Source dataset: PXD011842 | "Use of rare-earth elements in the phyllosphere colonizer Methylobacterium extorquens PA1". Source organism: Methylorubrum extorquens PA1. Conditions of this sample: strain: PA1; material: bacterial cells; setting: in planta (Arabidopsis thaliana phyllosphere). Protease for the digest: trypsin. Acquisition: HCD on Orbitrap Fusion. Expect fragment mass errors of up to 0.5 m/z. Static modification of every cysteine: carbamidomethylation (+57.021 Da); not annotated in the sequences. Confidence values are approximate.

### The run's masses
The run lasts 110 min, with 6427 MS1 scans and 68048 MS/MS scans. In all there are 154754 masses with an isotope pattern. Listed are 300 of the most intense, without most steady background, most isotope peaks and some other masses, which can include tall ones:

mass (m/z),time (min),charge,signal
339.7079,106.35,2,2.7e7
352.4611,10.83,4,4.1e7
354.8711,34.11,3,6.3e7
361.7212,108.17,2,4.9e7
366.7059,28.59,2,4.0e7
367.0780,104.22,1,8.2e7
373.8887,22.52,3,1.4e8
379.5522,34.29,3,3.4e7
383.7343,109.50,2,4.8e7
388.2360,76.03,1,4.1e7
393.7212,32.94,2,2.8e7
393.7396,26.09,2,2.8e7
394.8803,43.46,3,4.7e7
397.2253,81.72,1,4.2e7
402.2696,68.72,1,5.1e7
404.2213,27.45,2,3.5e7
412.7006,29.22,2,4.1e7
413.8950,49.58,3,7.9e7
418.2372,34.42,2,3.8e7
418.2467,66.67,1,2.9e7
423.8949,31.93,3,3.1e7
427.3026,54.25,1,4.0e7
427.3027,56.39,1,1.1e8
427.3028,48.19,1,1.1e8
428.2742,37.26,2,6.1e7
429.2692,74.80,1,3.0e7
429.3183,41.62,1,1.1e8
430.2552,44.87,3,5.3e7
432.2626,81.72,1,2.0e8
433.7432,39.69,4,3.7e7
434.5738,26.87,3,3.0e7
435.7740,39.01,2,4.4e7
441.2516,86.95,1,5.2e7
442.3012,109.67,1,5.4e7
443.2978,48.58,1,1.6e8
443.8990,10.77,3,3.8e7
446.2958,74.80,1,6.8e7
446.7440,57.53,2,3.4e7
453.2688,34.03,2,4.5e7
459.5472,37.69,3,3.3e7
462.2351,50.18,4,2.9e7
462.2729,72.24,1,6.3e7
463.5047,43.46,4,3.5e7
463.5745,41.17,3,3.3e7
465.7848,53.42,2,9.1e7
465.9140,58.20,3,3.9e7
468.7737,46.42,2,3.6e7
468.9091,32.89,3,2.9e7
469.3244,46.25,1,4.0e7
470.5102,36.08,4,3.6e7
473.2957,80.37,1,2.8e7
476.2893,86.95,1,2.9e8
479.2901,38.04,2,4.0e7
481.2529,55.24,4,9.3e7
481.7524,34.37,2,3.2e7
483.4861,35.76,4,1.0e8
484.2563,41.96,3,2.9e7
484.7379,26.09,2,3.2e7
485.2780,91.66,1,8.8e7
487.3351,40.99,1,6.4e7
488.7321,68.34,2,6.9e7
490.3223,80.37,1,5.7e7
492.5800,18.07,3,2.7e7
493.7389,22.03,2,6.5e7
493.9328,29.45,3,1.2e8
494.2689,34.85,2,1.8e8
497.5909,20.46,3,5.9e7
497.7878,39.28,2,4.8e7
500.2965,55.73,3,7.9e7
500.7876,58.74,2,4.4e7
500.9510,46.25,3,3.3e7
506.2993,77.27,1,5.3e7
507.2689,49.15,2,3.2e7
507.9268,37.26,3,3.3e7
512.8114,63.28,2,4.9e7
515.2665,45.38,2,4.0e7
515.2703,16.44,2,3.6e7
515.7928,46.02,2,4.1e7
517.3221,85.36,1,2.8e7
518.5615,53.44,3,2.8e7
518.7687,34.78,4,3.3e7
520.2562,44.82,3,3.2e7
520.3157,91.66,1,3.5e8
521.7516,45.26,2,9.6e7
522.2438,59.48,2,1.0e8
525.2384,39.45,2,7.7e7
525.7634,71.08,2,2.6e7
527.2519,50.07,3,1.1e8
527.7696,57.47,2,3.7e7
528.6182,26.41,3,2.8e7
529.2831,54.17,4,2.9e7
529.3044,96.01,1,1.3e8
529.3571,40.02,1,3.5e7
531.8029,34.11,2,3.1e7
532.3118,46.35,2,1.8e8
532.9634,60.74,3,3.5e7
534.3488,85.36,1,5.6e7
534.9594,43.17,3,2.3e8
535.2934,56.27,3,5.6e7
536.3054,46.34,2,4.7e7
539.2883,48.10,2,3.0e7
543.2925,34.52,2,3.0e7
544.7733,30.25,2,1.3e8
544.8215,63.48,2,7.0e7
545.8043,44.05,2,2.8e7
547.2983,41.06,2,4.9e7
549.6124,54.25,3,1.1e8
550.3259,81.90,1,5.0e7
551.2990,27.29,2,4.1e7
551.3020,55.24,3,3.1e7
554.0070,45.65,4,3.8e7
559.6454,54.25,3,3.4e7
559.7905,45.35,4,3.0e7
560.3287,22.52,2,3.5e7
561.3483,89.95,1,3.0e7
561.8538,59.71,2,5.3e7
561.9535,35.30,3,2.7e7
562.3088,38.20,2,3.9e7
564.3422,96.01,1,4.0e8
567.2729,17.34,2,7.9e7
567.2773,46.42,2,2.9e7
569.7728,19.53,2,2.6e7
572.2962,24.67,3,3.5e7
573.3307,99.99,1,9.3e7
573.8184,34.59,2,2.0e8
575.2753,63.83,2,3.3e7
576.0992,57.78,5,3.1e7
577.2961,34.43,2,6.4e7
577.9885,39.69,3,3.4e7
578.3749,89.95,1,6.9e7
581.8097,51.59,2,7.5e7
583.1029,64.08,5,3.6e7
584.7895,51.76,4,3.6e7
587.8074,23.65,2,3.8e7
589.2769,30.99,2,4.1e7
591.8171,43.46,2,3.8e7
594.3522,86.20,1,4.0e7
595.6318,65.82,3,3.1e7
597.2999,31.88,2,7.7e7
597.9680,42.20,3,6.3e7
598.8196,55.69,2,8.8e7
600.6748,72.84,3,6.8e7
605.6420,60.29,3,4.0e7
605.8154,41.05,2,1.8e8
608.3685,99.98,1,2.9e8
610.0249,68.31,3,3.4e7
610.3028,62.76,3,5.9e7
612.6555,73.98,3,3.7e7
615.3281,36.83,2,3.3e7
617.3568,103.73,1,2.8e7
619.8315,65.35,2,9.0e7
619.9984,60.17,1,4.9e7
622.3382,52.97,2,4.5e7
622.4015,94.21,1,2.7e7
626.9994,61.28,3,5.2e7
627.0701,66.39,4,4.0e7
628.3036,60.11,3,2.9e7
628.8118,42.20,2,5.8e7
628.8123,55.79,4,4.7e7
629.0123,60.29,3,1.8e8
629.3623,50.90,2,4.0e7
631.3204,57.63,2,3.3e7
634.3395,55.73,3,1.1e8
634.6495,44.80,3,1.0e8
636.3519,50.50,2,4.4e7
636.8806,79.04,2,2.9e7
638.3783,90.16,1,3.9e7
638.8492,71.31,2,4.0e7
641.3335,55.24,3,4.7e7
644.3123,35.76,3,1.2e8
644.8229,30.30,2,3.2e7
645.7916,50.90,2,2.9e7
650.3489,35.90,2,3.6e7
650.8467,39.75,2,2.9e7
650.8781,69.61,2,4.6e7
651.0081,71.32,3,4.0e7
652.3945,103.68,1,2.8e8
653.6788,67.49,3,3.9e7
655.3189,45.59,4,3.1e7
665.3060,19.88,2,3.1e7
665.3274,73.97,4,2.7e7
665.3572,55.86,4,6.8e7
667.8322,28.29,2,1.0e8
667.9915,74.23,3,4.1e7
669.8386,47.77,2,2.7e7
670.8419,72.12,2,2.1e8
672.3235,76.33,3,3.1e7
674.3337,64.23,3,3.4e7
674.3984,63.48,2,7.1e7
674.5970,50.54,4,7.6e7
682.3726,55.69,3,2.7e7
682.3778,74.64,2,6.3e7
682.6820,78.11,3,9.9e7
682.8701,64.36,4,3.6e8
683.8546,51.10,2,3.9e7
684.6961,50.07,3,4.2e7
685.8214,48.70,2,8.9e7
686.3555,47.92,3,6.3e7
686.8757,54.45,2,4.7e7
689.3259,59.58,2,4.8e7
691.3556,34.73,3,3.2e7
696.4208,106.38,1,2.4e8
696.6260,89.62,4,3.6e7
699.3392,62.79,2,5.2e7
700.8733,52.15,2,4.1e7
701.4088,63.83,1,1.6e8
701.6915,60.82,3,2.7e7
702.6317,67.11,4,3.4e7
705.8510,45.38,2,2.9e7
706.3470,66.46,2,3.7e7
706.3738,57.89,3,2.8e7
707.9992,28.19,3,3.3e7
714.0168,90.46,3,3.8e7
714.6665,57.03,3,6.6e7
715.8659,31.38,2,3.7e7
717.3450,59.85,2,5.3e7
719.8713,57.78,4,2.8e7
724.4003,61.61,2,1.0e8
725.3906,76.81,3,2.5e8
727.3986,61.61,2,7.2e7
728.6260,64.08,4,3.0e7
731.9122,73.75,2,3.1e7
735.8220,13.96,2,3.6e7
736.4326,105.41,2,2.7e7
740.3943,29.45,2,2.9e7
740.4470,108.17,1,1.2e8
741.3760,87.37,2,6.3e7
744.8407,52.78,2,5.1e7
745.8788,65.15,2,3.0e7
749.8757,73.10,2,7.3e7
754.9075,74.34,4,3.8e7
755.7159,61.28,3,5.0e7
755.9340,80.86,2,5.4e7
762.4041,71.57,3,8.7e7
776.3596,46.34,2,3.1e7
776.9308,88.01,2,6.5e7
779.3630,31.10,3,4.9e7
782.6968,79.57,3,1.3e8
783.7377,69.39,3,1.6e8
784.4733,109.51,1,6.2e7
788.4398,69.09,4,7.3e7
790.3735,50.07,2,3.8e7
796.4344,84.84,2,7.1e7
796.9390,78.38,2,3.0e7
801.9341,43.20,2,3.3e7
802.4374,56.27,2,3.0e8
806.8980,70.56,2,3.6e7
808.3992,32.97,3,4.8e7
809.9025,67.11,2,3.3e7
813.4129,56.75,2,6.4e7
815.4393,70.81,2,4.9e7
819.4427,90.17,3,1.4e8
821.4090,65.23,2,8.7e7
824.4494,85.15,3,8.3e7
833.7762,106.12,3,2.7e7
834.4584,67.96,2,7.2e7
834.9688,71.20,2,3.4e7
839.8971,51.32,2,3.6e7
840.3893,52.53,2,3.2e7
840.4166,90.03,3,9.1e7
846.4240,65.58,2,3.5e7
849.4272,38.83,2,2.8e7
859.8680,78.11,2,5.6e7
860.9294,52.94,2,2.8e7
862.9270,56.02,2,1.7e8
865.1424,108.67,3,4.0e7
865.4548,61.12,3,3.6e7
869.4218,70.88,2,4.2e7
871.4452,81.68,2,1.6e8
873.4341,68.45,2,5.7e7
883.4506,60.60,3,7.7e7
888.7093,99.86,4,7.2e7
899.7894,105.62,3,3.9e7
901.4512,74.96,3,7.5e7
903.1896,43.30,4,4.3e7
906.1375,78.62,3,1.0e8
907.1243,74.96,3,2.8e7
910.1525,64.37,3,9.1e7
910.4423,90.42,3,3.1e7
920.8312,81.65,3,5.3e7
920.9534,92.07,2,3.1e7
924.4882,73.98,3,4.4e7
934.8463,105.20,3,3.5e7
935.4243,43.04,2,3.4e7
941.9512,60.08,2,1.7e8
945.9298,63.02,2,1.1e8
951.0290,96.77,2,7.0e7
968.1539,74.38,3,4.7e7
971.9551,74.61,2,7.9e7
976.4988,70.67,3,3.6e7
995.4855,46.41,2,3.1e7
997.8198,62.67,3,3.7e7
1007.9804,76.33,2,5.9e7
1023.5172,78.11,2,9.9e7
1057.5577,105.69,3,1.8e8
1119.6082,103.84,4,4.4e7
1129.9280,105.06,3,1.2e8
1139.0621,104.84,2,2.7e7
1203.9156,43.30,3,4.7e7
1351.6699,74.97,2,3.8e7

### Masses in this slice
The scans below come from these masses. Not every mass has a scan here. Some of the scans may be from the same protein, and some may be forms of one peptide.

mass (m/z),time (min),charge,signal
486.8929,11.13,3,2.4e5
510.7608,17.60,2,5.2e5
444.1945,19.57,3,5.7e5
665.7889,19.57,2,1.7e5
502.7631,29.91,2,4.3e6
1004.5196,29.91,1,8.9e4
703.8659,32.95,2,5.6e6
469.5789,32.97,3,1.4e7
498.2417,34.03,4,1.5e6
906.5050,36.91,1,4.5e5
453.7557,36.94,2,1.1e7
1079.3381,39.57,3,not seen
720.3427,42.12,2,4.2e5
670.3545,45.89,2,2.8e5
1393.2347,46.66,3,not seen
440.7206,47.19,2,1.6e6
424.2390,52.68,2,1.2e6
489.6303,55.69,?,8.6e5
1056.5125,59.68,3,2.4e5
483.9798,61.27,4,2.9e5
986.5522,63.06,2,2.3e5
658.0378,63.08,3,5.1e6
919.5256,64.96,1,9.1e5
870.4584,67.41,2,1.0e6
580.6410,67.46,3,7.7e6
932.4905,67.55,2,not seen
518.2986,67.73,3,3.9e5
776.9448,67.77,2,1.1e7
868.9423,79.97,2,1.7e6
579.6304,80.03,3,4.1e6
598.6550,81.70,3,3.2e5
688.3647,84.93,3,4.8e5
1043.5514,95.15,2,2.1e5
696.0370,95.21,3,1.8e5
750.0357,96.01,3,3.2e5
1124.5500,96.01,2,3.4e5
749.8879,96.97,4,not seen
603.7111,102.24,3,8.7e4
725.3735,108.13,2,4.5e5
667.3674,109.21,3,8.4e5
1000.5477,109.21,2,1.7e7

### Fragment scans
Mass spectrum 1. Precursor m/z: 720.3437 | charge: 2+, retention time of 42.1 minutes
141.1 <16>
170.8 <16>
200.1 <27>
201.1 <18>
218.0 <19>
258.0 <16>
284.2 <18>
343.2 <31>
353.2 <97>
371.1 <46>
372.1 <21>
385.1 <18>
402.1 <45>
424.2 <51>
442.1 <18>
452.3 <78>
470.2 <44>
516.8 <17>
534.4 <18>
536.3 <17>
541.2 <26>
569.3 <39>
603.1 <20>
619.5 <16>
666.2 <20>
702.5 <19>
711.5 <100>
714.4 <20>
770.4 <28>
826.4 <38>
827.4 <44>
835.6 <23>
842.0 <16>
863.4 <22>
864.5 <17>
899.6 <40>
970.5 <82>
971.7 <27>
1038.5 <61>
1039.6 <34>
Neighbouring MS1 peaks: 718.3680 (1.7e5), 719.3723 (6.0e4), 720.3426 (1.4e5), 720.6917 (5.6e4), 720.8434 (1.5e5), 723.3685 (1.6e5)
Possible sequences:
- [Gln->pyro-Glu]-QTASVAERPDPSQA 99%
From: N5-carboxyaminoimidazole ribonucleotide mutase (purE, A0A2N9AT94, Methylorubrum extorquens)
Peak identities: 200.1 y2-H2O, 218.0 y2, 284.2 b3, 343.2 a4, 353.2 b4-H2O, 371.1 b4, 385.1 y4-NH3, 402.1 y4, 452.3 b5-H2O, 470.2 b5, 541.2 b6, 711.5 p-H2O^2, 770.4 y7, 826.4 b8, 899.6 y8, 970.5 y9, 971.7 y9+i, 1038.5 b10, 1039.6 b10+i

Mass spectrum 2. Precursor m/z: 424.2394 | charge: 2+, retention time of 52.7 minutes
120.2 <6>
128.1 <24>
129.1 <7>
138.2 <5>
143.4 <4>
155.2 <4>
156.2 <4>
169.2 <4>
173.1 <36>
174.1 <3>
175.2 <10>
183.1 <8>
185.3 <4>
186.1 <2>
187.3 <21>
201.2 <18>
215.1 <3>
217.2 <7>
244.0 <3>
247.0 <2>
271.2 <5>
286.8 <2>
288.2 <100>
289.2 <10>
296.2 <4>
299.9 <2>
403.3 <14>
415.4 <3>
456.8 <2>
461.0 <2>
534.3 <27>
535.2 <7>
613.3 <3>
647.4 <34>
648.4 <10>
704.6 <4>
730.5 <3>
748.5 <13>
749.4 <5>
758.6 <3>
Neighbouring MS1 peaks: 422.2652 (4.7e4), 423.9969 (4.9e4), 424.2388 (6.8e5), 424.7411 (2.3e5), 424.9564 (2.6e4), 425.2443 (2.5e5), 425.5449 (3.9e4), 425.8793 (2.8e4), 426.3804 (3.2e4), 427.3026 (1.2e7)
Possible sequences:
- VTIMDLR 99%
From: GcrA cell cycle regulator (BK022_06290, A0A1S1P2Y4, Methylorubrum extorquens)
Peak identities: 173.1 a2, 175.2 y1, 183.1 b2-H2O, 201.2 b2, 271.2 y2-NH3, 288.2 y2, 296.2 b3-H2O, 403.3 y3, 415.4 p-H2O^2, 534.3 y4, 535.2 y4+i, 647.4 y5, 648.4 y5+i, 748.5 y6, 749.4 y6+i

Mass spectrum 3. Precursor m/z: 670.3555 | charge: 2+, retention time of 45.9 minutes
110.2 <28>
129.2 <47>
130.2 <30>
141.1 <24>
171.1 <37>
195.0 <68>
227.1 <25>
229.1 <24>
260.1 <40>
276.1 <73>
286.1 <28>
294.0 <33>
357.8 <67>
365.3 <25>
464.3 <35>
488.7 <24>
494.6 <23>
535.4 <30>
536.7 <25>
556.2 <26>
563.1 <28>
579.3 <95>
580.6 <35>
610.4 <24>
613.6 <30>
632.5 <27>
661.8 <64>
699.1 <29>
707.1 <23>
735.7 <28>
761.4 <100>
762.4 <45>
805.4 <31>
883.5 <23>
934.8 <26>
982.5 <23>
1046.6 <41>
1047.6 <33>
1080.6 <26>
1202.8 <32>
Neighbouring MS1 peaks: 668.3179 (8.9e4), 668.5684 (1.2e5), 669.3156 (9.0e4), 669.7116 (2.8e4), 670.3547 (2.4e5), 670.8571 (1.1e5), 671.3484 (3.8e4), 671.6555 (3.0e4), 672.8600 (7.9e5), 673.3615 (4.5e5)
Possible sequences:
- HGVAVDPEFQLK 99%
From: Class I SAM-dependent methyltransferase (KEC54_27085, A0AAX3WGZ1, Methylorubrum extorquens)
Peak identities: 129.2 y1-H2O, 195.0 b2, 260.1 y2, 276.1 b3-H2O, 365.3 b4, 464.3 b5, 488.7 y8^2, 535.4 y4, 579.3 b6, 761.4 y6, 762.4 y6+i, 805.4 b8, 1046.6 y9, 1047.6 y9+i, 1080.6 b10, 1202.8 y11

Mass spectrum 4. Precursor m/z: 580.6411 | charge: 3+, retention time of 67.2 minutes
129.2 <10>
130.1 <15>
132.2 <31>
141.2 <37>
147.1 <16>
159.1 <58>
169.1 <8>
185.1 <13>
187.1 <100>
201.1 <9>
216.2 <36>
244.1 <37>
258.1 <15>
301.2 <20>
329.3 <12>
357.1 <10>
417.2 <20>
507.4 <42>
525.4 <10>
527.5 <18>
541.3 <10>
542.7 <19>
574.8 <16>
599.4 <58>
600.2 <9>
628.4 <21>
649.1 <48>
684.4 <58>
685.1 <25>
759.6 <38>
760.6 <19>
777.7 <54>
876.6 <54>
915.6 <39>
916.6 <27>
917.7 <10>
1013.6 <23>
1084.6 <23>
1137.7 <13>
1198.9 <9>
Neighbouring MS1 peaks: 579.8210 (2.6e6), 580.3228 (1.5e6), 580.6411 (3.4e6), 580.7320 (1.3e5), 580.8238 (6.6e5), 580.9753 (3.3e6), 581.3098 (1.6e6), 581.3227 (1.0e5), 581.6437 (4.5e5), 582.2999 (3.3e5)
Possible sequences:
- GEGEAVLAHFQALAQAK 99%
From: Phasin family protein (KEC54_12570, A0AAX3WL84, Methylorubrum extorquens)
Peak identities: 129.2 y1-H2O, 130.1 y1-NH3, 147.1 y1, 159.1 a2, 169.1 b2-H2O, 187.1 b2, 201.1 y2-NH3, 216.2 a3, 244.1 b3, 301.2 y6^2, 329.3 y3-NH3, 417.2 y4, 507.4 y9^2, 542.7 y10^2, 574.8 p-H2O^3, 599.4 y11^2, 628.4 a7, 649.1 y12^2, 684.4 y13^2, 777.7 y15^2, 876.6 y8, 1013.6 y9, 1084.6 y10

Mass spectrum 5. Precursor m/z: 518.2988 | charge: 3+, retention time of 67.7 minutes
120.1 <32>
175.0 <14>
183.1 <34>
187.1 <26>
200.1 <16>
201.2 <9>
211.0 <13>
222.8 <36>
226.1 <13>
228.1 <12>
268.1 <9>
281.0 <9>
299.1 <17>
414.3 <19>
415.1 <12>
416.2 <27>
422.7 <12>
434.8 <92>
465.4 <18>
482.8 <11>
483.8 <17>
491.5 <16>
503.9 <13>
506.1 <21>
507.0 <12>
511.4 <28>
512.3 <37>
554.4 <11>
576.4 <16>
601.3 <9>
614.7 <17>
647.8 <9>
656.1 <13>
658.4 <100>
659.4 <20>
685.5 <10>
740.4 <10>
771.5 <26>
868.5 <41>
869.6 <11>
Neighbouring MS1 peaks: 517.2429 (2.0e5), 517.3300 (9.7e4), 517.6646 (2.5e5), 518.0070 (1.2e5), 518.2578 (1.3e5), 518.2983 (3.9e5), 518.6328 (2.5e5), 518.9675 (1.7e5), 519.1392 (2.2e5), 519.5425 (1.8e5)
Possible sequences:
- GSVQSIIPLGGQGALR 90%
From: Peptidase S41 (BK022_26465, A0A1S1NZK6, Methylorubrum extorquens)
Peak identities: 175.0 y1, 226.1 b3-H2O, 416.2 y4, 434.8 y9^2, 491.5 y10^2, 512.3 p-H2O^3, 554.4 b6-H2O, 601.3 y6, 658.4 y7, 659.4 y7+i, 685.5 b7, 771.5 y8, 868.5 y9, 869.6 y9+i

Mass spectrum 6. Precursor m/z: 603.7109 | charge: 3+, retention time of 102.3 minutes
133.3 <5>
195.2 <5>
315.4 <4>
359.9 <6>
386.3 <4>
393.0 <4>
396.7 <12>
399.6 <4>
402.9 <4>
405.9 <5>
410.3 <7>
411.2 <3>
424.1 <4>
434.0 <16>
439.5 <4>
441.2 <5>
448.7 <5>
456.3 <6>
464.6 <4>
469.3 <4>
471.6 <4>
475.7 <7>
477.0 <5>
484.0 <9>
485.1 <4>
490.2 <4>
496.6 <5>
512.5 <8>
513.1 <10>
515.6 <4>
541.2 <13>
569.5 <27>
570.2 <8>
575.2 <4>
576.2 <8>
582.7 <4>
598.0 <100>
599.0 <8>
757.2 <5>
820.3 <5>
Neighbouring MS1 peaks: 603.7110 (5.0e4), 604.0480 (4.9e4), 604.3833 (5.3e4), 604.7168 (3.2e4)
Possible sequences: no reliable match

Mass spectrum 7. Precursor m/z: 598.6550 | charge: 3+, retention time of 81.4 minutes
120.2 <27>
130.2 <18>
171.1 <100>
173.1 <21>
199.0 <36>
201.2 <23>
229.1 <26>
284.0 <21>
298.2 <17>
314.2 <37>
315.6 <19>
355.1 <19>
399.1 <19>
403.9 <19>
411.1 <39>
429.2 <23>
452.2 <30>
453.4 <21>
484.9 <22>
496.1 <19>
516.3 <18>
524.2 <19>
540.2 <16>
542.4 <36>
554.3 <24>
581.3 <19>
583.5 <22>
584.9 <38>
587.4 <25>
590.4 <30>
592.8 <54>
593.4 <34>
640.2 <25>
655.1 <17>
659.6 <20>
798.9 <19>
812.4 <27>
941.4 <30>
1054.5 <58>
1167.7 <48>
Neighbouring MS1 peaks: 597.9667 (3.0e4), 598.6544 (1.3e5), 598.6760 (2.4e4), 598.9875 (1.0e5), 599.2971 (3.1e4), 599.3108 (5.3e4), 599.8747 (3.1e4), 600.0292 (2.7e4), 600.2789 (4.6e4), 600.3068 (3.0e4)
Possible sequences:
- VVDLSLLIEDNMPAHK 99%
From: Cyclase family protein (KEC54_18550, A0AAX3WCA1, Methylorubrum extorquens)
Peak identities: 171.1 a2, 199.0 b2, 314.2 b3, 452.2 y4, 583.5 y5, 592.8 p-H2O^3, 798.9 y14^2, 812.4 y7, 941.4 y8, 1054.5 y9, 1167.7 y10

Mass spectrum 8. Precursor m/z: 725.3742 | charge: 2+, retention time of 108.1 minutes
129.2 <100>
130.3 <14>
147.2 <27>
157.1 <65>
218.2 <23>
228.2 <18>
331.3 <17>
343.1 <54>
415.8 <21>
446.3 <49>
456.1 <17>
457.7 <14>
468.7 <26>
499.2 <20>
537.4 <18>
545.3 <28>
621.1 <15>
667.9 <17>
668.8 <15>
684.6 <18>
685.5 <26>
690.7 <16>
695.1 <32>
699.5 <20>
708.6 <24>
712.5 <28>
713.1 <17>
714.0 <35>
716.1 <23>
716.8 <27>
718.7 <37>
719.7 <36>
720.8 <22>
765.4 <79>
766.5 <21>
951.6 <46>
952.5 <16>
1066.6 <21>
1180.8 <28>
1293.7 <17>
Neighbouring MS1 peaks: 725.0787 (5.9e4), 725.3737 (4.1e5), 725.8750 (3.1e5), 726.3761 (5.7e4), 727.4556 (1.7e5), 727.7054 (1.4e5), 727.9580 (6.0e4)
Possible sequences:
- [Carbamyl]-LLNDWGYVDLAK 90%
From: Bacterioferritin (bfr, A0A1S1P7U4, Methylorubrum extorquens)
Peak identities: 129.2 a1, 147.2 y1, 157.1 b1, 218.2 y2, 331.3 y3, 446.3 y4, 499.2 b4, 545.3 y5, 685.5 b5, 708.6 y6, 765.4 y7, 766.5 y7+i, 951.6 y8, 952.5 y8+i, 1066.6 y9, 1180.8 y10, 1293.7 y11

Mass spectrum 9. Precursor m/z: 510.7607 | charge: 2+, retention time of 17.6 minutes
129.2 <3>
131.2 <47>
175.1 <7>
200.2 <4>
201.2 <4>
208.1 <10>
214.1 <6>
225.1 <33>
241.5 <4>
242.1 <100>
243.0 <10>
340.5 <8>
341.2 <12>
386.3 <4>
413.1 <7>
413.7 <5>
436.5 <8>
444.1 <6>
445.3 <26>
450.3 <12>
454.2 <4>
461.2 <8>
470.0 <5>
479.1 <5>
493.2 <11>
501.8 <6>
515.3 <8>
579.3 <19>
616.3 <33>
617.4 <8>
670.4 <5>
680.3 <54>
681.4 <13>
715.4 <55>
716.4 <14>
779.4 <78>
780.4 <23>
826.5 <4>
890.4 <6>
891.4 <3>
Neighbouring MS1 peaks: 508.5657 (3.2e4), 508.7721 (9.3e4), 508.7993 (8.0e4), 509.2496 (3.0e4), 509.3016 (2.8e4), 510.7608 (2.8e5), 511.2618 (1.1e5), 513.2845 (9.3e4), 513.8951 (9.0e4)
Possible sequences:
- LQVTEM[Oxidation]QR 99%
From: Phasin family protein (KEC54_12570, A0AAX3WL84, Methylorubrum extorquens)
Peak identities: 175.1 y1, 214.1 a2, 225.1 b2-NH3, 242.1 b2, 341.2 b3, 445.3 y7-H2O^2, 450.3 y3, 454.2 y7^2, 501.8 p-H2O^2, 579.3 y4, 680.3 y5, 681.4 y5+i, 779.4 y6, 780.4 y6+i, 890.4 y7-NH3, 891.4 y7-NH3+i

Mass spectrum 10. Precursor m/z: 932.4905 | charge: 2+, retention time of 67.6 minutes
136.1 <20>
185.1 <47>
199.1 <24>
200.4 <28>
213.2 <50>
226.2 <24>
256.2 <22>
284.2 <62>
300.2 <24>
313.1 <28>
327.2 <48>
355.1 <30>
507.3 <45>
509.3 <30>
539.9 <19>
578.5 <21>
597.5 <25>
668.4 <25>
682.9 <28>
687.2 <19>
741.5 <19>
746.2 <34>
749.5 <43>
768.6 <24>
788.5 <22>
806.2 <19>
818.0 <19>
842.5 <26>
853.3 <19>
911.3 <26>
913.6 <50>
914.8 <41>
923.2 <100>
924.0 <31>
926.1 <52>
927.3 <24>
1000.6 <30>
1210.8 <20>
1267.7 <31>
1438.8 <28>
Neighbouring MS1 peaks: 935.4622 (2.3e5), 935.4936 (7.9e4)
Possible sequences:
- IVAAAGNGPLSATYAGFAGR 99%
From: GntR family transcriptional regulator (KEC54_23550, A0AAX3WFN5, Methylorubrum extorquens)
Peak identities: 136.1 Imm-Y, 185.1 a2, 213.2 b2, 256.2 a3, 284.2 b3, 327.2 a4, 355.1 b4, 507.3 y5, 578.5 y6, 597.5 b7, 741.5 y7, 842.5 y8, 913.6 y9, 923.2 p-H2O^2, 1000.6 y10, 1210.8 y12, 1267.7 y13, 1438.8 y15

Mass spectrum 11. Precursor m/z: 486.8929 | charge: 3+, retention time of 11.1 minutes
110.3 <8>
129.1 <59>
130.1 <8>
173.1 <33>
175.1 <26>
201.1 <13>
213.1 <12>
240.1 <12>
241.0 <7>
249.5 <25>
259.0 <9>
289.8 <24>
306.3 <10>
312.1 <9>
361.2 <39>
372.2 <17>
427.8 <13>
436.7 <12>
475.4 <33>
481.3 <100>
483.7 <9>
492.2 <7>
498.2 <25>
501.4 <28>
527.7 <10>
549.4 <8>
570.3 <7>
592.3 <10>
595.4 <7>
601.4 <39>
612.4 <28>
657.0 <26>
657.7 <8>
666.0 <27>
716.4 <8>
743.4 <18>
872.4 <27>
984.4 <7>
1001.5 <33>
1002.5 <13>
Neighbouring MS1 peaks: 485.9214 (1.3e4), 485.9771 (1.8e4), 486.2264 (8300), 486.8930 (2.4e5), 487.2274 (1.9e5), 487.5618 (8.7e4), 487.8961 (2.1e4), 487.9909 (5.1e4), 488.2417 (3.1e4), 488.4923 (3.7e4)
Possible sequences:
- KESIEEMNHADR 99%
From: Bacterioferritin (bfr, A0A1S1P7U4, Methylorubrum extorquens)
Peak identities: 110.3 Imm-H, 173.1 b3^2, 175.1 y1, 240.1 b2-H2O, 361.2 y3, 372.2 y6^2, 427.8 y7-H2O^2, 436.7 y7^2, 492.2 y8-H2O^2, 498.2 y4, 501.4 y8^2, 570.3 b5-NH3, 592.3 y10-H2O^2, 595.4 y5-NH3, 601.4 y10^2, 612.4 y5, 657.0 y11-H2O^2, 666.0 y11^2, 716.4 b6, 743.4 y6, 872.4 y7, 984.4 y8-NH3, 1001.5 y8, 1002.5 y8+i

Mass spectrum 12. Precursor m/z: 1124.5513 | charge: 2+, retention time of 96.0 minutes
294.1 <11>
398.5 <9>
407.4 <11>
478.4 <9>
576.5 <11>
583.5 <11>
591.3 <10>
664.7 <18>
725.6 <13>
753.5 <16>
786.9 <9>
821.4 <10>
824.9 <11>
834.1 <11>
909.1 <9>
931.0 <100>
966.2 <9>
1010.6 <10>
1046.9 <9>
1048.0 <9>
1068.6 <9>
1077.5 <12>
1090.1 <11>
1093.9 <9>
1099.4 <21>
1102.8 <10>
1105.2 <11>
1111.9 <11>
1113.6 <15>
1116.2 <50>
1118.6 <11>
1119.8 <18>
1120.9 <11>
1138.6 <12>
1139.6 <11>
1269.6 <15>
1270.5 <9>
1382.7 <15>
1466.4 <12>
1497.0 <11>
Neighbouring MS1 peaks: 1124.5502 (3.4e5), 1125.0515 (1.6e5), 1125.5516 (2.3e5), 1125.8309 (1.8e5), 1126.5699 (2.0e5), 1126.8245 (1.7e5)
Possible sequences:
- MLGSPPVAIIMGSQSDWATMR 90%
From: N5-carboxyaminoimidazole ribonucleotide mutase (purE, A0A2N9AT94, Methylorubrum extorquens)
Peak identities: 407.4 y3, 478.4 y4, 583.5 b6, 725.6 a8, 753.5 b8, 1138.6 y10, 1139.6 y10+i, 1269.6 y11, 1270.5 y11+i, 1382.7 y12

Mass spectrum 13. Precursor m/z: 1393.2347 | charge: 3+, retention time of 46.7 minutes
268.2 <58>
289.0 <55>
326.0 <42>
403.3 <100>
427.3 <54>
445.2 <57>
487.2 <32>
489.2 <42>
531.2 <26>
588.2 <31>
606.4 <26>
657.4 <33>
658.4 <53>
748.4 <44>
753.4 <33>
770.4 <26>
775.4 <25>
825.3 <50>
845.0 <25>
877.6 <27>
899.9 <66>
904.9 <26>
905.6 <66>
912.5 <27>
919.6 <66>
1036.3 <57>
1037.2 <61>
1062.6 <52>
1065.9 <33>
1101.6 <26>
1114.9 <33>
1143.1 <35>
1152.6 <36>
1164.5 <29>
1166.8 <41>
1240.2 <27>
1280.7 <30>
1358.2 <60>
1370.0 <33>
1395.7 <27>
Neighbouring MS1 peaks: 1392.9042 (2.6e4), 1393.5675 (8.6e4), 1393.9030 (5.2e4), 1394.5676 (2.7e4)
Possible sequences: unassigned

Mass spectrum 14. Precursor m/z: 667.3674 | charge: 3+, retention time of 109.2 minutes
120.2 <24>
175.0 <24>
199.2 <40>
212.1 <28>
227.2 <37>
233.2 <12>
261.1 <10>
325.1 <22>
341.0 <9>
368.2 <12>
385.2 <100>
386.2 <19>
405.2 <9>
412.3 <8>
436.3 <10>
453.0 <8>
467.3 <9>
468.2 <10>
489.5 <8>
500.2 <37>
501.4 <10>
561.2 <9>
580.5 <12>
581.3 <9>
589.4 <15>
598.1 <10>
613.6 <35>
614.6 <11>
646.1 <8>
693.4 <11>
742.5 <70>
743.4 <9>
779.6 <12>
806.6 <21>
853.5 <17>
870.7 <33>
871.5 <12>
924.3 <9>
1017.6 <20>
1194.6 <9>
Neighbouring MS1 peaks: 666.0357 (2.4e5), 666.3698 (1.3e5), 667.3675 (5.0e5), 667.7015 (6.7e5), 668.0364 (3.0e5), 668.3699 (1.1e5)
Possible sequences:
- ILFLDGFPNLQELDPLR 99%
From: Bacterioferritin (bfr, A0A1S1P7U4, Methylorubrum extorquens)
Peak identities: 120.2 Imm-F, 175.0 y1, 199.2 a2, 227.2 b2, 368.2 y3-NH3, 385.2 y3, 386.2 y3+i, 500.2 y4, 598.1 y10^2, 613.6 y5, 614.6 y5+i, 742.5 y6, 743.4 y6+i, 806.6 b7, 853.5 y7-NH3, 870.7 y7, 871.5 y7+i, 1017.6 b9, 1194.6 y10

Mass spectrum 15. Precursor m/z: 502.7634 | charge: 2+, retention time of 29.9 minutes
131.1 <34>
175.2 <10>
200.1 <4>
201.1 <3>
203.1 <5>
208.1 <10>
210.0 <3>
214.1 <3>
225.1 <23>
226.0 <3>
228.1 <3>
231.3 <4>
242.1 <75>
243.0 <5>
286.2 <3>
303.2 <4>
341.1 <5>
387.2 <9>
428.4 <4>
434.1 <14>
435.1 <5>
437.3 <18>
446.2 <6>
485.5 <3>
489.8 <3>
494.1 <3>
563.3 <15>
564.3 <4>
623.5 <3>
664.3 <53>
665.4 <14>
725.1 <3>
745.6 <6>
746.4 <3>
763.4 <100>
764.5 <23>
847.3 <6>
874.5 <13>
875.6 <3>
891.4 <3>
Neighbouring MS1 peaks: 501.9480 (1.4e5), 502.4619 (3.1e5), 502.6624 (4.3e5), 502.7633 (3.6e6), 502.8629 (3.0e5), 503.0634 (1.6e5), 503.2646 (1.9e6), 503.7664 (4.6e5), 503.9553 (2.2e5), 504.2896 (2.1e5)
Compared with scan 9, the neutral mass is about 15.99 Da lighter. Shared peaks include that scan's b2, b3 and y1. Shifted by that mass, divided by the ion's charge: scan 9's y3 to 434.1, y4 to 563.3, y5 to 664.3, y6 to 763.4, y7^2 to 446.2.
Possible sequences:
- LQVTEMQR 99%
From: Phasin family protein (KEC54_12570, A0AAX3WL84, Methylorubrum extorquens)
Peak identities: 175.2 y1, 214.1 a2, 225.1 b2-NH3, 242.1 b2, 286.2 y2-NH3, 303.2 y2, 341.1 b3, 434.1 y3, 435.1 y3+i, 437.3 y7-H2O^2, 446.2 y7^2, 563.3 y4, 564.3 y4+i, 664.3 y5, 665.4 y5+i, 763.4 y6, 764.5 y6+i, 874.5 y7-NH3, 875.6 y7-NH3+i, 891.4 y7

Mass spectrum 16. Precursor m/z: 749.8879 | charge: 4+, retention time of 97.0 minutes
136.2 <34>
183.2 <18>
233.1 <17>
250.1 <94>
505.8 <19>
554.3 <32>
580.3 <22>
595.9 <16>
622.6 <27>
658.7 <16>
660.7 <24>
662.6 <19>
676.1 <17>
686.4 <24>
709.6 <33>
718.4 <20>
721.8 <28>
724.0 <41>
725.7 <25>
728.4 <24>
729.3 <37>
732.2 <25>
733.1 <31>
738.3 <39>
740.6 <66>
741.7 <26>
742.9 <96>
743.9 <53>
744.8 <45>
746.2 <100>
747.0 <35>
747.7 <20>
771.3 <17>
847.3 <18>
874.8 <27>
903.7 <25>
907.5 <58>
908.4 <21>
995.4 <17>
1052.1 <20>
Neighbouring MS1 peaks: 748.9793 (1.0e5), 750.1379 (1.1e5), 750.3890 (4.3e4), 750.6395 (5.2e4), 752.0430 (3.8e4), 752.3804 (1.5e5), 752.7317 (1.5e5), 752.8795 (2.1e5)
Possible sequences:
- NYPSLDSVWKNPLLTVEATQWLHER 90%
From: Cyclase family protein (KEC54_18550, A0AAX3WCA1, Methylorubrum extorquens)
Peak identities: 136.2 Imm-Y, 250.1 a2, 554.3 y4, 595.9 b10^2, 740.6 y5, 741.7 y5+i, 847.3 y14^2, 874.8 y22^3, 907.5 y23^3, 1052.1 y17-H2O^2

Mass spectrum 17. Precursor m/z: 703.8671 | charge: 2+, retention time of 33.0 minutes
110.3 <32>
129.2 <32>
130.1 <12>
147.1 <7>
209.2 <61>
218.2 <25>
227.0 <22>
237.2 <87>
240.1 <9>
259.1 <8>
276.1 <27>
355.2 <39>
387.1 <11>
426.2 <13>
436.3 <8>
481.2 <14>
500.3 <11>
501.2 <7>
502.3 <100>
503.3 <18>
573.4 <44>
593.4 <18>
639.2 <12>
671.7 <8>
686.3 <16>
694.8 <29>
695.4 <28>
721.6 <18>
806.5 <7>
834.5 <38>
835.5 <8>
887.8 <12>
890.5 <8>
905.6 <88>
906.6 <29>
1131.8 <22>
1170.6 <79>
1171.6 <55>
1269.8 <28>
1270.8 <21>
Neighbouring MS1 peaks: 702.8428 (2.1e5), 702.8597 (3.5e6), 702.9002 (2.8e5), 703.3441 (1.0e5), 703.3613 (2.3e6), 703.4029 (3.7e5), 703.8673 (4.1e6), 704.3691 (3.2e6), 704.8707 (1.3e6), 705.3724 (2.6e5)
Possible sequences:
- HVGGLEQIAPEKE 99%
From: Bacterioferritin (bfr, A0A1S1P7U4, Methylorubrum extorquens)
Peak identities: 209.2 a2, 237.2 b2, 276.1 y2 or b3-H2O, 436.3 a5, 502.3 y4, 503.3 y4+i, 573.4 y5, 593.4 b6, 686.3 y6, 694.8 p-H2O^2, 721.6 b7, 806.5 a8, 834.5 b8, 835.5 b8+i, 905.6 b9, 906.6 b9+i, 1170.6 y11, 1171.6 y11+i, 1269.8 y12, 1270.8 y12+i

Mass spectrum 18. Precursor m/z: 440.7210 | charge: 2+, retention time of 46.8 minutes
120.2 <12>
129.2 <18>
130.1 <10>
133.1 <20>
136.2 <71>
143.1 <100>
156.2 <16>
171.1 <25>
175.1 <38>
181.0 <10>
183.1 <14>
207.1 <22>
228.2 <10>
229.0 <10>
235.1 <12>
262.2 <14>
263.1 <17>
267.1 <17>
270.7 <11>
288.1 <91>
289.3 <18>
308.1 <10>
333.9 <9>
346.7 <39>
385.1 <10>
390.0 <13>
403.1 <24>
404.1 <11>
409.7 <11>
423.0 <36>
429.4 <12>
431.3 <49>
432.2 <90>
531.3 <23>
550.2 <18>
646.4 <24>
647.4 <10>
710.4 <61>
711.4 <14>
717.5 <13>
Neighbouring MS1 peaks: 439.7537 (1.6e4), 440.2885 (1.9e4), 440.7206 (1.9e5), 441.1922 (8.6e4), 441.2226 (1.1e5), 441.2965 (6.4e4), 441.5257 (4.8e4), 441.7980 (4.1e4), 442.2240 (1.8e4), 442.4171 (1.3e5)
Possible sequences:
- AVCFDLR 90%
From: Cyclase family protein (KEC54_18550, A0AAX3WCA1, Methylorubrum extorquens)
Peak identities: 120.2 Imm-F, 143.1 a2, 171.1 b2, 175.1 y1, 288.1 y2, 403.1 y3, 432.2 p-H2O^2, 550.2 y4, 710.4 y5, 711.4 y5+i

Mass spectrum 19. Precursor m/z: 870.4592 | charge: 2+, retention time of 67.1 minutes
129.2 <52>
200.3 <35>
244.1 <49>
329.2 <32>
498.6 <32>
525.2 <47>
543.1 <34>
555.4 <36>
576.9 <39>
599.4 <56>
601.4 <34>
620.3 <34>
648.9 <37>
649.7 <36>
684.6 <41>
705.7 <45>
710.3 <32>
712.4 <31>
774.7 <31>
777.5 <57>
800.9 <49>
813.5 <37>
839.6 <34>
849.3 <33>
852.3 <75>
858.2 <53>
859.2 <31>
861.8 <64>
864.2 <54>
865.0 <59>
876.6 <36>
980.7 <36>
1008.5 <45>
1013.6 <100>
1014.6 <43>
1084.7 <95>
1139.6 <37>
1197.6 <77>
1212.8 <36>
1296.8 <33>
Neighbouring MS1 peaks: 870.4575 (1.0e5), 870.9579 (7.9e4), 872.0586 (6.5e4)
The same neutral mass as scan 4, at another charge and at about the same time. Shared peaks include scan 4's b3, y8, y9, y10, y11^2, y12^2, y13^2 and y15^2.
Possible sequences:
- GEGEAVLAHFQALAQAK 99%
From: Phasin family protein (KEC54_12570, A0AAX3WL84, Methylorubrum extorquens)
Peak identities: 129.2 y1-H2O, 244.1 b3, 525.2 b6-H2O, 543.1 y10^2 or b6, 599.4 y11^2, 601.4 y6, 648.9 y12^2, 684.6 y13^2, 777.5 y15^2, 861.8 p-H2O^2, 876.6 y8, 1013.6 y9, 1014.6 y9+i, 1084.7 y10, 1139.6 b11, 1197.6 y11, 1296.8 y12

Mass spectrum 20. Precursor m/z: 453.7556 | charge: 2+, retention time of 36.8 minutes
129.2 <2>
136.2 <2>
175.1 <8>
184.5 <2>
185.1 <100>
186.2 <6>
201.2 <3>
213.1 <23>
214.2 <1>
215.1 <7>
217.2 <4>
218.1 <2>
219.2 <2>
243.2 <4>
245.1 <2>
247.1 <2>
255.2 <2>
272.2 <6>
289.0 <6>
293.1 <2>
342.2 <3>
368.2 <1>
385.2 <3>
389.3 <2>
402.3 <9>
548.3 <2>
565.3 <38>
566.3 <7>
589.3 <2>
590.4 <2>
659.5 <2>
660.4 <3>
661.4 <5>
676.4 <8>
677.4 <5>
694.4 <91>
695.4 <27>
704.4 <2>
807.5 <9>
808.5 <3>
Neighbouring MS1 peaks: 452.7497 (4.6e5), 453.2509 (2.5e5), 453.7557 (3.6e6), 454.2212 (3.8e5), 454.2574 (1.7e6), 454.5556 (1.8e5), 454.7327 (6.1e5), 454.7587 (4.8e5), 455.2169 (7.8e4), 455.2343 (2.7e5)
Possible sequences:
- VIEYLNR 99%
From: Bacterioferritin (bfr, A0A1S1P7U4, Methylorubrum extorquens)
Peak identities: 175.1 y1, 185.1 a2, 213.1 b2, 272.2 y2-NH3, 342.2 b3, 385.2 y3-NH3, 402.3 y3, 548.3 y4-NH3, 565.3 y4, 566.3 y4+i, 676.4 y5-H2O, 677.4 y5-H2O+i, 694.4 y5, 695.4 y5+i, 807.5 y6, 808.5 y6+i

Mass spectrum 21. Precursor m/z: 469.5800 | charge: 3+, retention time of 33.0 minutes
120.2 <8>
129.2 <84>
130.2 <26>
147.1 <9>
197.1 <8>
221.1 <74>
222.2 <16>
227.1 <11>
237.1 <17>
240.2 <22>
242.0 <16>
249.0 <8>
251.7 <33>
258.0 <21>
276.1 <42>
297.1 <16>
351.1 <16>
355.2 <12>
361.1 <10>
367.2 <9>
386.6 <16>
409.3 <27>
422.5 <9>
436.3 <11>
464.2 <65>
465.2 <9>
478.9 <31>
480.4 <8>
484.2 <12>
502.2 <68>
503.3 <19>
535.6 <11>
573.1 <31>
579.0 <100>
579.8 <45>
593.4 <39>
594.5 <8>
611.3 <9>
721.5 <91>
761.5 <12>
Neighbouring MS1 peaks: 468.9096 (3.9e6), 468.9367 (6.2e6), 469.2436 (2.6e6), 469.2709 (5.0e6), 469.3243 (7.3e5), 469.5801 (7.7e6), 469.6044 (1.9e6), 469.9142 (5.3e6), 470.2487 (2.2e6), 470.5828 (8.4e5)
Same neutral mass as scan 17, at another charge and at about the same time. Shared peaks include that scan's b2, b6, b7, y4 and y5.
Possible sequences:
- HVGGLEQIAPEKE 99%
From: Bacterioferritin (bfr, A0A1S1P7U4, Methylorubrum extorquens)
Peak identities: 237.1 b2, 251.7 y4^2, 276.1 y2, 297.1 b6^2, 351.1 b4, 361.1 b7^2, 464.2 b5, 465.2 b5+i, 484.2 y4-H2O, 502.2 y4, 503.3 y4+i, 573.1 y5, 593.4 b6, 594.5 b6+i, 721.5 b7

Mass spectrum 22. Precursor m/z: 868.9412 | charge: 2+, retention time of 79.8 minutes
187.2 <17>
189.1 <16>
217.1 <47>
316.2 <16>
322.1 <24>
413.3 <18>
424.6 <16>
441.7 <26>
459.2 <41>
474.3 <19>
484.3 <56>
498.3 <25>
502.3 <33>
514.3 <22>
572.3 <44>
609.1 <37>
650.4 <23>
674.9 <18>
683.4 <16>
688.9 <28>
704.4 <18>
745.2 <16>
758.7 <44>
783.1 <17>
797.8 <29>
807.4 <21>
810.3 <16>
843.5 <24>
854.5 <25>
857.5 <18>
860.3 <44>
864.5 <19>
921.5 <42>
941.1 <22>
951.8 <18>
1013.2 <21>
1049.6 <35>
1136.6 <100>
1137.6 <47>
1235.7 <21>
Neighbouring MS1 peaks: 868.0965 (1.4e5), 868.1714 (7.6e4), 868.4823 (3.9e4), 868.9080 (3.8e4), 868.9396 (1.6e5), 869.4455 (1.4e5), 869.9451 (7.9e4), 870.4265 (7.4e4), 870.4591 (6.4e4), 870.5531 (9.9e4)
Possible sequences:
- SELTAVSQYWLHFR 99%
From: Bacterioferritin (bfr, A0A1S1P7U4, Methylorubrum extorquens)
Peak identities: 189.1 a2, 217.1 b2, 322.1 y2, 413.3 b4-H2O, 459.2 y3, 474.3 a5, 484.3 b5-H2O, 502.3 b5, 572.3 y4, 704.4 y11^2, 860.3 p-H2O^2, 921.5 y6, 1049.6 y7, 1136.6 y8, 1137.6 y8+i, 1235.7 y9

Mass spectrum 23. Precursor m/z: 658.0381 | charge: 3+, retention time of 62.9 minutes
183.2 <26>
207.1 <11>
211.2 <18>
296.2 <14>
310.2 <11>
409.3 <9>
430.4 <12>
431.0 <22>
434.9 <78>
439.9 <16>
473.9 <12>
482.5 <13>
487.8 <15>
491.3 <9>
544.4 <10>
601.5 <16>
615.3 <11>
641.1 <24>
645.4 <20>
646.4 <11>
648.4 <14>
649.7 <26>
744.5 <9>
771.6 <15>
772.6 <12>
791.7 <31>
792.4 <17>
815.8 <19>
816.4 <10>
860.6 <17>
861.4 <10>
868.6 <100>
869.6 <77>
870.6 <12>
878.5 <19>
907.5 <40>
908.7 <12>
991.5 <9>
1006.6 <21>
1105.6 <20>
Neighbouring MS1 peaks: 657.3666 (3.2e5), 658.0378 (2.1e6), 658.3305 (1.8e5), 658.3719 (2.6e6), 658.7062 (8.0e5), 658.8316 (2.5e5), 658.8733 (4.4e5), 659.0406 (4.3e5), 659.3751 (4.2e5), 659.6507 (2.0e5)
Against scan 5, the neutral mass is about 419.22 Da heavier. Shared peaks include scan 5's y6, y8, y9, y9^2 and y10^2.
Possible sequences:
- SFGKGSVQSIIPLGGQGALR 90%
From: Peptidase S41 (BK022_26465, A0A1S1NZK6, Methylorubrum extorquens)
Peak identities: 434.9 y9^2, 439.9 b9^2, 491.3 y10^2, 544.4 y5, 601.5 y6, 771.6 y8, 791.7 b8, 868.6 y9, 878.5 b9, 991.5 b10

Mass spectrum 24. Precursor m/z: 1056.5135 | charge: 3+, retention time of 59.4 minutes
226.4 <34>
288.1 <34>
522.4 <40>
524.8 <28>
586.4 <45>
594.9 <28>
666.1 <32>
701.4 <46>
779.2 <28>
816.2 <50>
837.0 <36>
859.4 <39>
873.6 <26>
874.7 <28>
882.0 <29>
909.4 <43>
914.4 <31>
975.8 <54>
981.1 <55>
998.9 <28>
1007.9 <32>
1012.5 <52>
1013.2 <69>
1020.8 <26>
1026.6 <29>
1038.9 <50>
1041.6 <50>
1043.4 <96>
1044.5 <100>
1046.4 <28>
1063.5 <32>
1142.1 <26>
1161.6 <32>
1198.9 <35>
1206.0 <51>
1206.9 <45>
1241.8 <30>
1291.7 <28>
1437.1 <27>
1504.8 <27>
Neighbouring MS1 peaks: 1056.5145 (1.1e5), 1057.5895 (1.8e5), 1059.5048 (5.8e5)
Possible sequences: no confident match

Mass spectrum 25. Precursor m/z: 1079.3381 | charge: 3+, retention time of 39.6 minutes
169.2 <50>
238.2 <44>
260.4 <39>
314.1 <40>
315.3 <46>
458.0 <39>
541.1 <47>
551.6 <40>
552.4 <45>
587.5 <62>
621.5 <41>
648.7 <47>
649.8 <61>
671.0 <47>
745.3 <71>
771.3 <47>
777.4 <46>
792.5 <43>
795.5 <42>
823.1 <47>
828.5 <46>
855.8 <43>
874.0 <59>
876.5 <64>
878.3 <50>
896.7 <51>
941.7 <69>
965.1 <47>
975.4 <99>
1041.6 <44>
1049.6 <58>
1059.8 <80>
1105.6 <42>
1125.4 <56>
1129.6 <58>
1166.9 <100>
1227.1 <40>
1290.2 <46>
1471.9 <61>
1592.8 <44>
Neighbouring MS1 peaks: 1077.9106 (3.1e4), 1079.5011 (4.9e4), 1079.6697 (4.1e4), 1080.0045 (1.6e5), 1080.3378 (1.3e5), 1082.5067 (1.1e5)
Possible sequences: unassigned

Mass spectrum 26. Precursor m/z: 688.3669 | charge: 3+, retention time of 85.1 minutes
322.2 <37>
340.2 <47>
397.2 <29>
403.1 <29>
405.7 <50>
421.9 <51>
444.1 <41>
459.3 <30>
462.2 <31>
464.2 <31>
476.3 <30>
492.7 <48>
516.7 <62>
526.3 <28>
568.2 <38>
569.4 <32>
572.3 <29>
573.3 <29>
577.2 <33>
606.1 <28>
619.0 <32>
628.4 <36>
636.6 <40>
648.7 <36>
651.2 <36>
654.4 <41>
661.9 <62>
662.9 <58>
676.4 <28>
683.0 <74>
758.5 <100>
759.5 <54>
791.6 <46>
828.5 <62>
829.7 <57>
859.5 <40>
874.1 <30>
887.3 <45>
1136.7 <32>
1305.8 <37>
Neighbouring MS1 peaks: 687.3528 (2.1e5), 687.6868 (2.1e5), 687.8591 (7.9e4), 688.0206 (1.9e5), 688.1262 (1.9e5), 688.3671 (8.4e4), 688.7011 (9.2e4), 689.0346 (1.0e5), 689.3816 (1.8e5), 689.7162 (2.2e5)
Against scan 22, this peptide measures about 326.21 Da heavier. Shared peaks include that scan's y2, y3, y4 and y8. Moved by the same mass: scan 22's b5 to 828.5 (b8 here).
Possible sequences:
- GLRSELTAVSQYWLHFR 90%
From: Bacterioferritin (bfr, A0A1S1P7U4, Methylorubrum extorquens)
Peak identities: 322.2 y2, 397.2 b4-NH3, 459.3 y3, 464.2 b9^2, 526.3 b5-NH3, 572.3 y4, 758.5 y5, 759.5 y5+i, 828.5 b8, 1136.7 y8, 1305.8 b12

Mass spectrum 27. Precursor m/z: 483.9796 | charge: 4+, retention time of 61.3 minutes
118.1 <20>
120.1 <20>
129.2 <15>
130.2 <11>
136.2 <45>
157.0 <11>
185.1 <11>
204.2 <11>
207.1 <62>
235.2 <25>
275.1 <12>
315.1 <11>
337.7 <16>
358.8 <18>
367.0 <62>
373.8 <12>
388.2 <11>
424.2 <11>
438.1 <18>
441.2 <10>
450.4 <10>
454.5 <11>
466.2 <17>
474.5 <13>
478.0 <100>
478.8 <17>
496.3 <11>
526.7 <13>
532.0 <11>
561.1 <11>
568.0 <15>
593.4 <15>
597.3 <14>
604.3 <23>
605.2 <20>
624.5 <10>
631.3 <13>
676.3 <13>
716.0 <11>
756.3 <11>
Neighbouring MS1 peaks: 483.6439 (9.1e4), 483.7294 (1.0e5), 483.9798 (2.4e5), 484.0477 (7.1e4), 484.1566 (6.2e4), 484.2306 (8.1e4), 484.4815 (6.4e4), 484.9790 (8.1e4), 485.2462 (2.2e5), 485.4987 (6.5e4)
Possible sequences: unidentified

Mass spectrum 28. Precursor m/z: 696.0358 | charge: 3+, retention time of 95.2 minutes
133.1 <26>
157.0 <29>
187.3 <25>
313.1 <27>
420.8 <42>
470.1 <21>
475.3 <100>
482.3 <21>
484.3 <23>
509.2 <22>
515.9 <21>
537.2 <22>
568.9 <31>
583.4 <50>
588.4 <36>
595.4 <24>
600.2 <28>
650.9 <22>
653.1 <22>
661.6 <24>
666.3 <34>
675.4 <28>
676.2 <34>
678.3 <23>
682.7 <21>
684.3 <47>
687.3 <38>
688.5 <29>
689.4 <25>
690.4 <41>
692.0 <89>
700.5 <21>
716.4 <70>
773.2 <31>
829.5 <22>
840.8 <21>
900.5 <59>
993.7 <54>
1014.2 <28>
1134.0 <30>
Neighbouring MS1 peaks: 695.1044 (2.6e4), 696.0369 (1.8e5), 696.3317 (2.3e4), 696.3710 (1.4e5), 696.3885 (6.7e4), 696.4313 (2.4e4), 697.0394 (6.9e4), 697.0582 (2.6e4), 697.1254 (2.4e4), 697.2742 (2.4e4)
Possible sequences:
- LWDDGLSASQIALQIGGVSR 90%
From: GcrA cell cycle regulator (BK022_06290, A0A1S1P2Y4, Methylorubrum extorquens)
Peak identities: 157.0 y1-H2O, 475.3 y5, 537.2 b10^2, 588.4 y6, 690.4 p-H2O^3, 700.5 b6, 716.4 y7, 829.5 y8, 900.5 y9

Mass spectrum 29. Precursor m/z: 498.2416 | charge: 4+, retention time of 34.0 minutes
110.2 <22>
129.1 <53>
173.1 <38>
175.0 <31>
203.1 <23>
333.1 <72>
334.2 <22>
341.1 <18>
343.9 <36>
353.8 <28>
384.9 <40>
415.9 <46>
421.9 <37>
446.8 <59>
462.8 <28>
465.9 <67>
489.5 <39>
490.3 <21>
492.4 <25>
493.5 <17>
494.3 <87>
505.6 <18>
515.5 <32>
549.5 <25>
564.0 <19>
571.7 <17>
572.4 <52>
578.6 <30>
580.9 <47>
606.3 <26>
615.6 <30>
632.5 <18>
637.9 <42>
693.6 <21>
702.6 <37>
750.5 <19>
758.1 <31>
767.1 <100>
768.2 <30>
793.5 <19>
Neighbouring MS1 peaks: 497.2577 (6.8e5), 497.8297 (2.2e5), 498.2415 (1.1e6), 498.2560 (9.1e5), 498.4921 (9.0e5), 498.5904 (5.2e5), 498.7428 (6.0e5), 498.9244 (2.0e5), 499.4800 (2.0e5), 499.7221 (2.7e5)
Compared with scan 11, this peptide measures about 531.28 Da heavier. Shared peaks include that scan's b3^2 and y1. Shifted by that mass, divided by the ion's charge: scan 11's y6^2 to 637.9 (y10^2 here), y7^2 to 702.6 (y11^2 here), y8^2 to 767.1 (y12^2 here).
Possible sequences:
- KESIEEMNHADRFIDR 99%
From: Bacterioferritin (bfr, A0A1S1P7U4, Methylorubrum extorquens)
Peak identities: 110.2 Imm-H, 173.1 b3^2, 175.0 y1, 343.9 y8^3, 353.8 y5^2, 446.8 y7^2, 515.5 y8^2, 549.5 y13^3 or b9^2, 572.4 y9^2, 578.6 y14^3, 606.3 b15^3, 637.9 y10^2, 702.6 y11^2, 767.1 y12^2

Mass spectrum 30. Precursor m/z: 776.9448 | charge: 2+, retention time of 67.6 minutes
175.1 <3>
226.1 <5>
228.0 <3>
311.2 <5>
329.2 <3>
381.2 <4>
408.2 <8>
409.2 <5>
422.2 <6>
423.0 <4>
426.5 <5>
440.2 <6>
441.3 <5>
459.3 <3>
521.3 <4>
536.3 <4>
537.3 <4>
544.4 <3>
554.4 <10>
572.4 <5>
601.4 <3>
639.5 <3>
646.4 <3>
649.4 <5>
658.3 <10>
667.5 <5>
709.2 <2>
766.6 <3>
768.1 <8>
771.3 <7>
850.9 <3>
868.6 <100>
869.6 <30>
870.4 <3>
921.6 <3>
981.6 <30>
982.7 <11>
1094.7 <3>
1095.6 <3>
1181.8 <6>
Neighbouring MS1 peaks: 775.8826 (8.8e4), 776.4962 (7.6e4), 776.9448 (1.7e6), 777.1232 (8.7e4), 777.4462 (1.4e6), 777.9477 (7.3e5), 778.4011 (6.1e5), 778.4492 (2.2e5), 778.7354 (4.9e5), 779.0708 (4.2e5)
Same neutral mass as scan 5, in a different charge state and at about the same time. Shared peaks include scan 5's y1, y6, y7 and y9.
Possible sequences:
- GSVQSIIPLGGQGALR 99%
From: Peptidase S41 (BK022_26465, A0A1S1NZK6, Methylorubrum extorquens)
Peak identities: 175.1 y1, 226.1 b3-H2O, 459.3 b5, 554.4 b6-H2O, 572.4 b6, 601.4 y6, 658.3 y7, 667.5 b7-H2O, 768.1 p-H2O^2, 868.6 y9, 869.6 y9+i, 981.6 y10, 982.7 y10+i, 1094.7 y11, 1095.6 y11+i, 1181.8 y12

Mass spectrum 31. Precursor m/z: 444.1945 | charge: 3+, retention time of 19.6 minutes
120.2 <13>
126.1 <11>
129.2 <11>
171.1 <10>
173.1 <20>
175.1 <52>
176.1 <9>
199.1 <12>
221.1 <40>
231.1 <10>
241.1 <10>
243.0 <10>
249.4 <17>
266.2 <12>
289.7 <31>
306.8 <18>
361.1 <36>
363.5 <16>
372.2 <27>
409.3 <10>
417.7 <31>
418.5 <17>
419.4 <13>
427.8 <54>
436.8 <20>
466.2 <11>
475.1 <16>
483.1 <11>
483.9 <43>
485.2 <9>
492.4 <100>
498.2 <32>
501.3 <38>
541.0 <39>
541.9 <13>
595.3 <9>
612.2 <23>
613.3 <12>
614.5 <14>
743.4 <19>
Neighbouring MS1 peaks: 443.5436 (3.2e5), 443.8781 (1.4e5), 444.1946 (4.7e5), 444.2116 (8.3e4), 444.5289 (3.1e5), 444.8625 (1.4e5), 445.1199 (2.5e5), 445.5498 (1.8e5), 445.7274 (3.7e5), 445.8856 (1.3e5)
Compared with scan 11, the neutral mass is about 128.10 Da lighter. The peaks in common include scan 11's y1, y3, y4, y5, y6, y7^2 and y8^2.
Possible sequences:
- ESIEEMNHADR 99%
From: Bacterioferritin (bfr, A0A1S1P7U4, Methylorubrum extorquens)
Peak identities: 175.1 y1, 306.8 y5^2, 361.1 y3, 372.2 y6^2 or y9^3, 436.8 y7^2, 498.2 y4, 501.3 y8^2, 612.2 y5, 613.3 y5+i, 743.4 y6

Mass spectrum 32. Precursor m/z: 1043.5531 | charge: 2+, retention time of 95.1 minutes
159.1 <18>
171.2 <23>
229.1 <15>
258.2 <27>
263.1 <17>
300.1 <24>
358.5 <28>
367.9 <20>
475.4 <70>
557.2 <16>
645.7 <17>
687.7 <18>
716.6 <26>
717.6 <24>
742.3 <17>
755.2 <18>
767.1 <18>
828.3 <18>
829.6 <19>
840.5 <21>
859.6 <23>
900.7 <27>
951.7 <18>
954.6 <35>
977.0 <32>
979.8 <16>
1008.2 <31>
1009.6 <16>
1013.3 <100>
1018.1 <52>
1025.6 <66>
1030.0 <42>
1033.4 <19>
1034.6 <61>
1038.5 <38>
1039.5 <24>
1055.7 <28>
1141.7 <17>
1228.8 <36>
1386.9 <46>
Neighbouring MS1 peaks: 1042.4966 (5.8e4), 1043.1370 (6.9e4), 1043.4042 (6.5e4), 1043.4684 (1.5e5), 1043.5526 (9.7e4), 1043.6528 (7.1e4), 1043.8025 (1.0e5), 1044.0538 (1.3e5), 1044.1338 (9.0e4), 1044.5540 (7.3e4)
The same neutral mass as scan 28, in a different charge state and at about the same time. Recurring here: scan 28's y5, y7, y8 and y9.
Possible sequences:
- LWDDGLSASQIALQIGGVSR 90%
From: GcrA cell cycle regulator (BK022_06290, A0A1S1P2Y4, Methylorubrum extorquens)
Peak identities: 159.1 Imm-W, 475.4 y5, 716.6 y7, 829.6 y8, 840.5 b8-H2O, 900.7 y9, 1034.6 p-H2O^2, 1141.7 y11, 1228.8 y12, 1386.9 y14

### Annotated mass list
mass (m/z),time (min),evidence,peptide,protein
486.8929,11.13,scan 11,KESIEEMNHADR,bfr
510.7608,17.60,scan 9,LQVTEM[Oxidation]QR,Phasin family protein (A0AAX3WL84)
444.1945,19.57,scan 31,ESIEEMNHADR,bfr
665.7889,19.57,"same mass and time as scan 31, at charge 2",ESIEEMNHADR,bfr
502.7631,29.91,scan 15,LQVTEMQR,Phasin family protein (A0AAX3WL84)
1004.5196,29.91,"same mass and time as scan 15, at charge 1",LQVTEMQR,Phasin family protein (A0AAX3WL84)
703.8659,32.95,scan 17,HVGGLEQIAPEKE,bfr
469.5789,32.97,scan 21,HVGGLEQIAPEKE,bfr
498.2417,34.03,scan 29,KESIEEMNHADRFIDR,bfr
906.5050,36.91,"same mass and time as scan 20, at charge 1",VIEYLNR,bfr
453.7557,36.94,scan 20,VIEYLNR,bfr
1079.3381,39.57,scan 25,unknown,-
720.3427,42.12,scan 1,[Gln->pyro-Glu]-QTASVAERPDPSQA,purE
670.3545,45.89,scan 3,HGVAVDPEFQLK,Class I SAM-dependent methyltransferase (A0AAX3WGZ1)
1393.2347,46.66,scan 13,unknown,-
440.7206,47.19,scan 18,AVCFDLR,Cyclase family protein (A0AAX3WCA1)
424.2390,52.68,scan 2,VTIMDLR,GcrA cell cycle regulator (A0A1S1P2Y4)
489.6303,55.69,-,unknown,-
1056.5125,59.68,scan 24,unknown,-
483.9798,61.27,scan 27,unknown,-
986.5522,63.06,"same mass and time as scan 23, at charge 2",SFGKGSVQSIIPLGGQGALR,Peptidase S41 (A0A1S1NZK6)
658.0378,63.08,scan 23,SFGKGSVQSIIPLGGQGALR,Peptidase S41 (A0A1S1NZK6)
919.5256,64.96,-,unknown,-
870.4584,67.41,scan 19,GEGEAVLAHFQALAQAK,Phasin family protein (A0AAX3WL84)
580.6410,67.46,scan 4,GEGEAVLAHFQALAQAK,Phasin family protein (A0AAX3WL84)
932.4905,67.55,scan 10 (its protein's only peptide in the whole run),IVAAAGNGPLSATYAGFAGR,GntR family transcriptional regulator (A0AAX3WFN5) (rests on one peptide)
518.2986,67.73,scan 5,GSVQSIIPLGGQGALR,Peptidase S41 (A0A1S1NZK6)
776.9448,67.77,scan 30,GSVQSIIPLGGQGALR,Peptidase S41 (A0A1S1NZK6)
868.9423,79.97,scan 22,SELTAVSQYWLHFR,bfr
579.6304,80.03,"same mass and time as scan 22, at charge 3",SELTAVSQYWLHFR,bfr
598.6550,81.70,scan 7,VVDLSLLIEDNMPAHK,Cyclase family protein (A0AAX3WCA1)
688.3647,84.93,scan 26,GLRSELTAVSQYWLHFR,bfr
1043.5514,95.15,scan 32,LWDDGLSASQIALQIGGVSR,GcrA cell cycle regulator (A0A1S1P2Y4)
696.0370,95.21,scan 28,LWDDGLSASQIALQIGGVSR,GcrA cell cycle regulator (A0A1S1P2Y4)
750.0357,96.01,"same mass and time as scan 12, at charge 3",MLGSPPVAIIMGSQSDWATMR,purE
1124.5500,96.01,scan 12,MLGSPPVAIIMGSQSDWATMR,purE
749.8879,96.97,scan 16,NYPSLDSVWKNPLLTVEATQWLHER,Cyclase family protein (A0AAX3WCA1)
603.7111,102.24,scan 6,unknown,-
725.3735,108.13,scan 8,[Carbamyl]-LLNDWGYVDLAK,bfr
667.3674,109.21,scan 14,ILFLDGFPNLQELDPLR,bfr
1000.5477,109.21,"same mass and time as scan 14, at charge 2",ILFLDGFPNLQELDPLR,bfr

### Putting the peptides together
- Scans 1 and 12: 2 peptides of N5-carboxyaminoimidazole ribonucleotide mutase (purE, A0A2N9AT94, Methylorubrum extorquens). These scans cover residues 6-26 and 157-170 of its 170 residues.
- Scans 2, 28 and 32: 2 peptides of GcrA cell cycle regulator (BK022_06290, A0A1S1P2Y4, Methylorubrum extorquens). These scans cover residues 19-38 and 119-125 of its 179 residues.
- Scans 4, 9, 15 and 19: 2 peptides of Phasin family protein (KEC54_12570, A0AAX3WL84, Methylorubrum extorquens). These scans cover residues 193-209 and 217-224 of its 250 residues.
- Scans 5, 23 and 30: 2 peptides of Peptidase S41 (BK022_26465, A0A1S1NZK6, Methylorubrum extorquens). These scans cover residues 323-342 of its 440 residues.
- Scans 7, 16 and 18: 3 peptides of Cyclase family protein (KEC54_18550, A0AAX3WCA1, Methylorubrum extorquens). These scans cover residues 5-20, 90-96 and 135-159 of its 233 residues.
- Scans 8, 11, 14, 17, 20, 21, 22, 26, 29 and 31: 9 peptides of Bacterioferritin (bfr, A0A1S1P7U4, Methylorubrum extorquens). These scans cover residues 7-42, 46-78 and 153-165 of its 165 residues.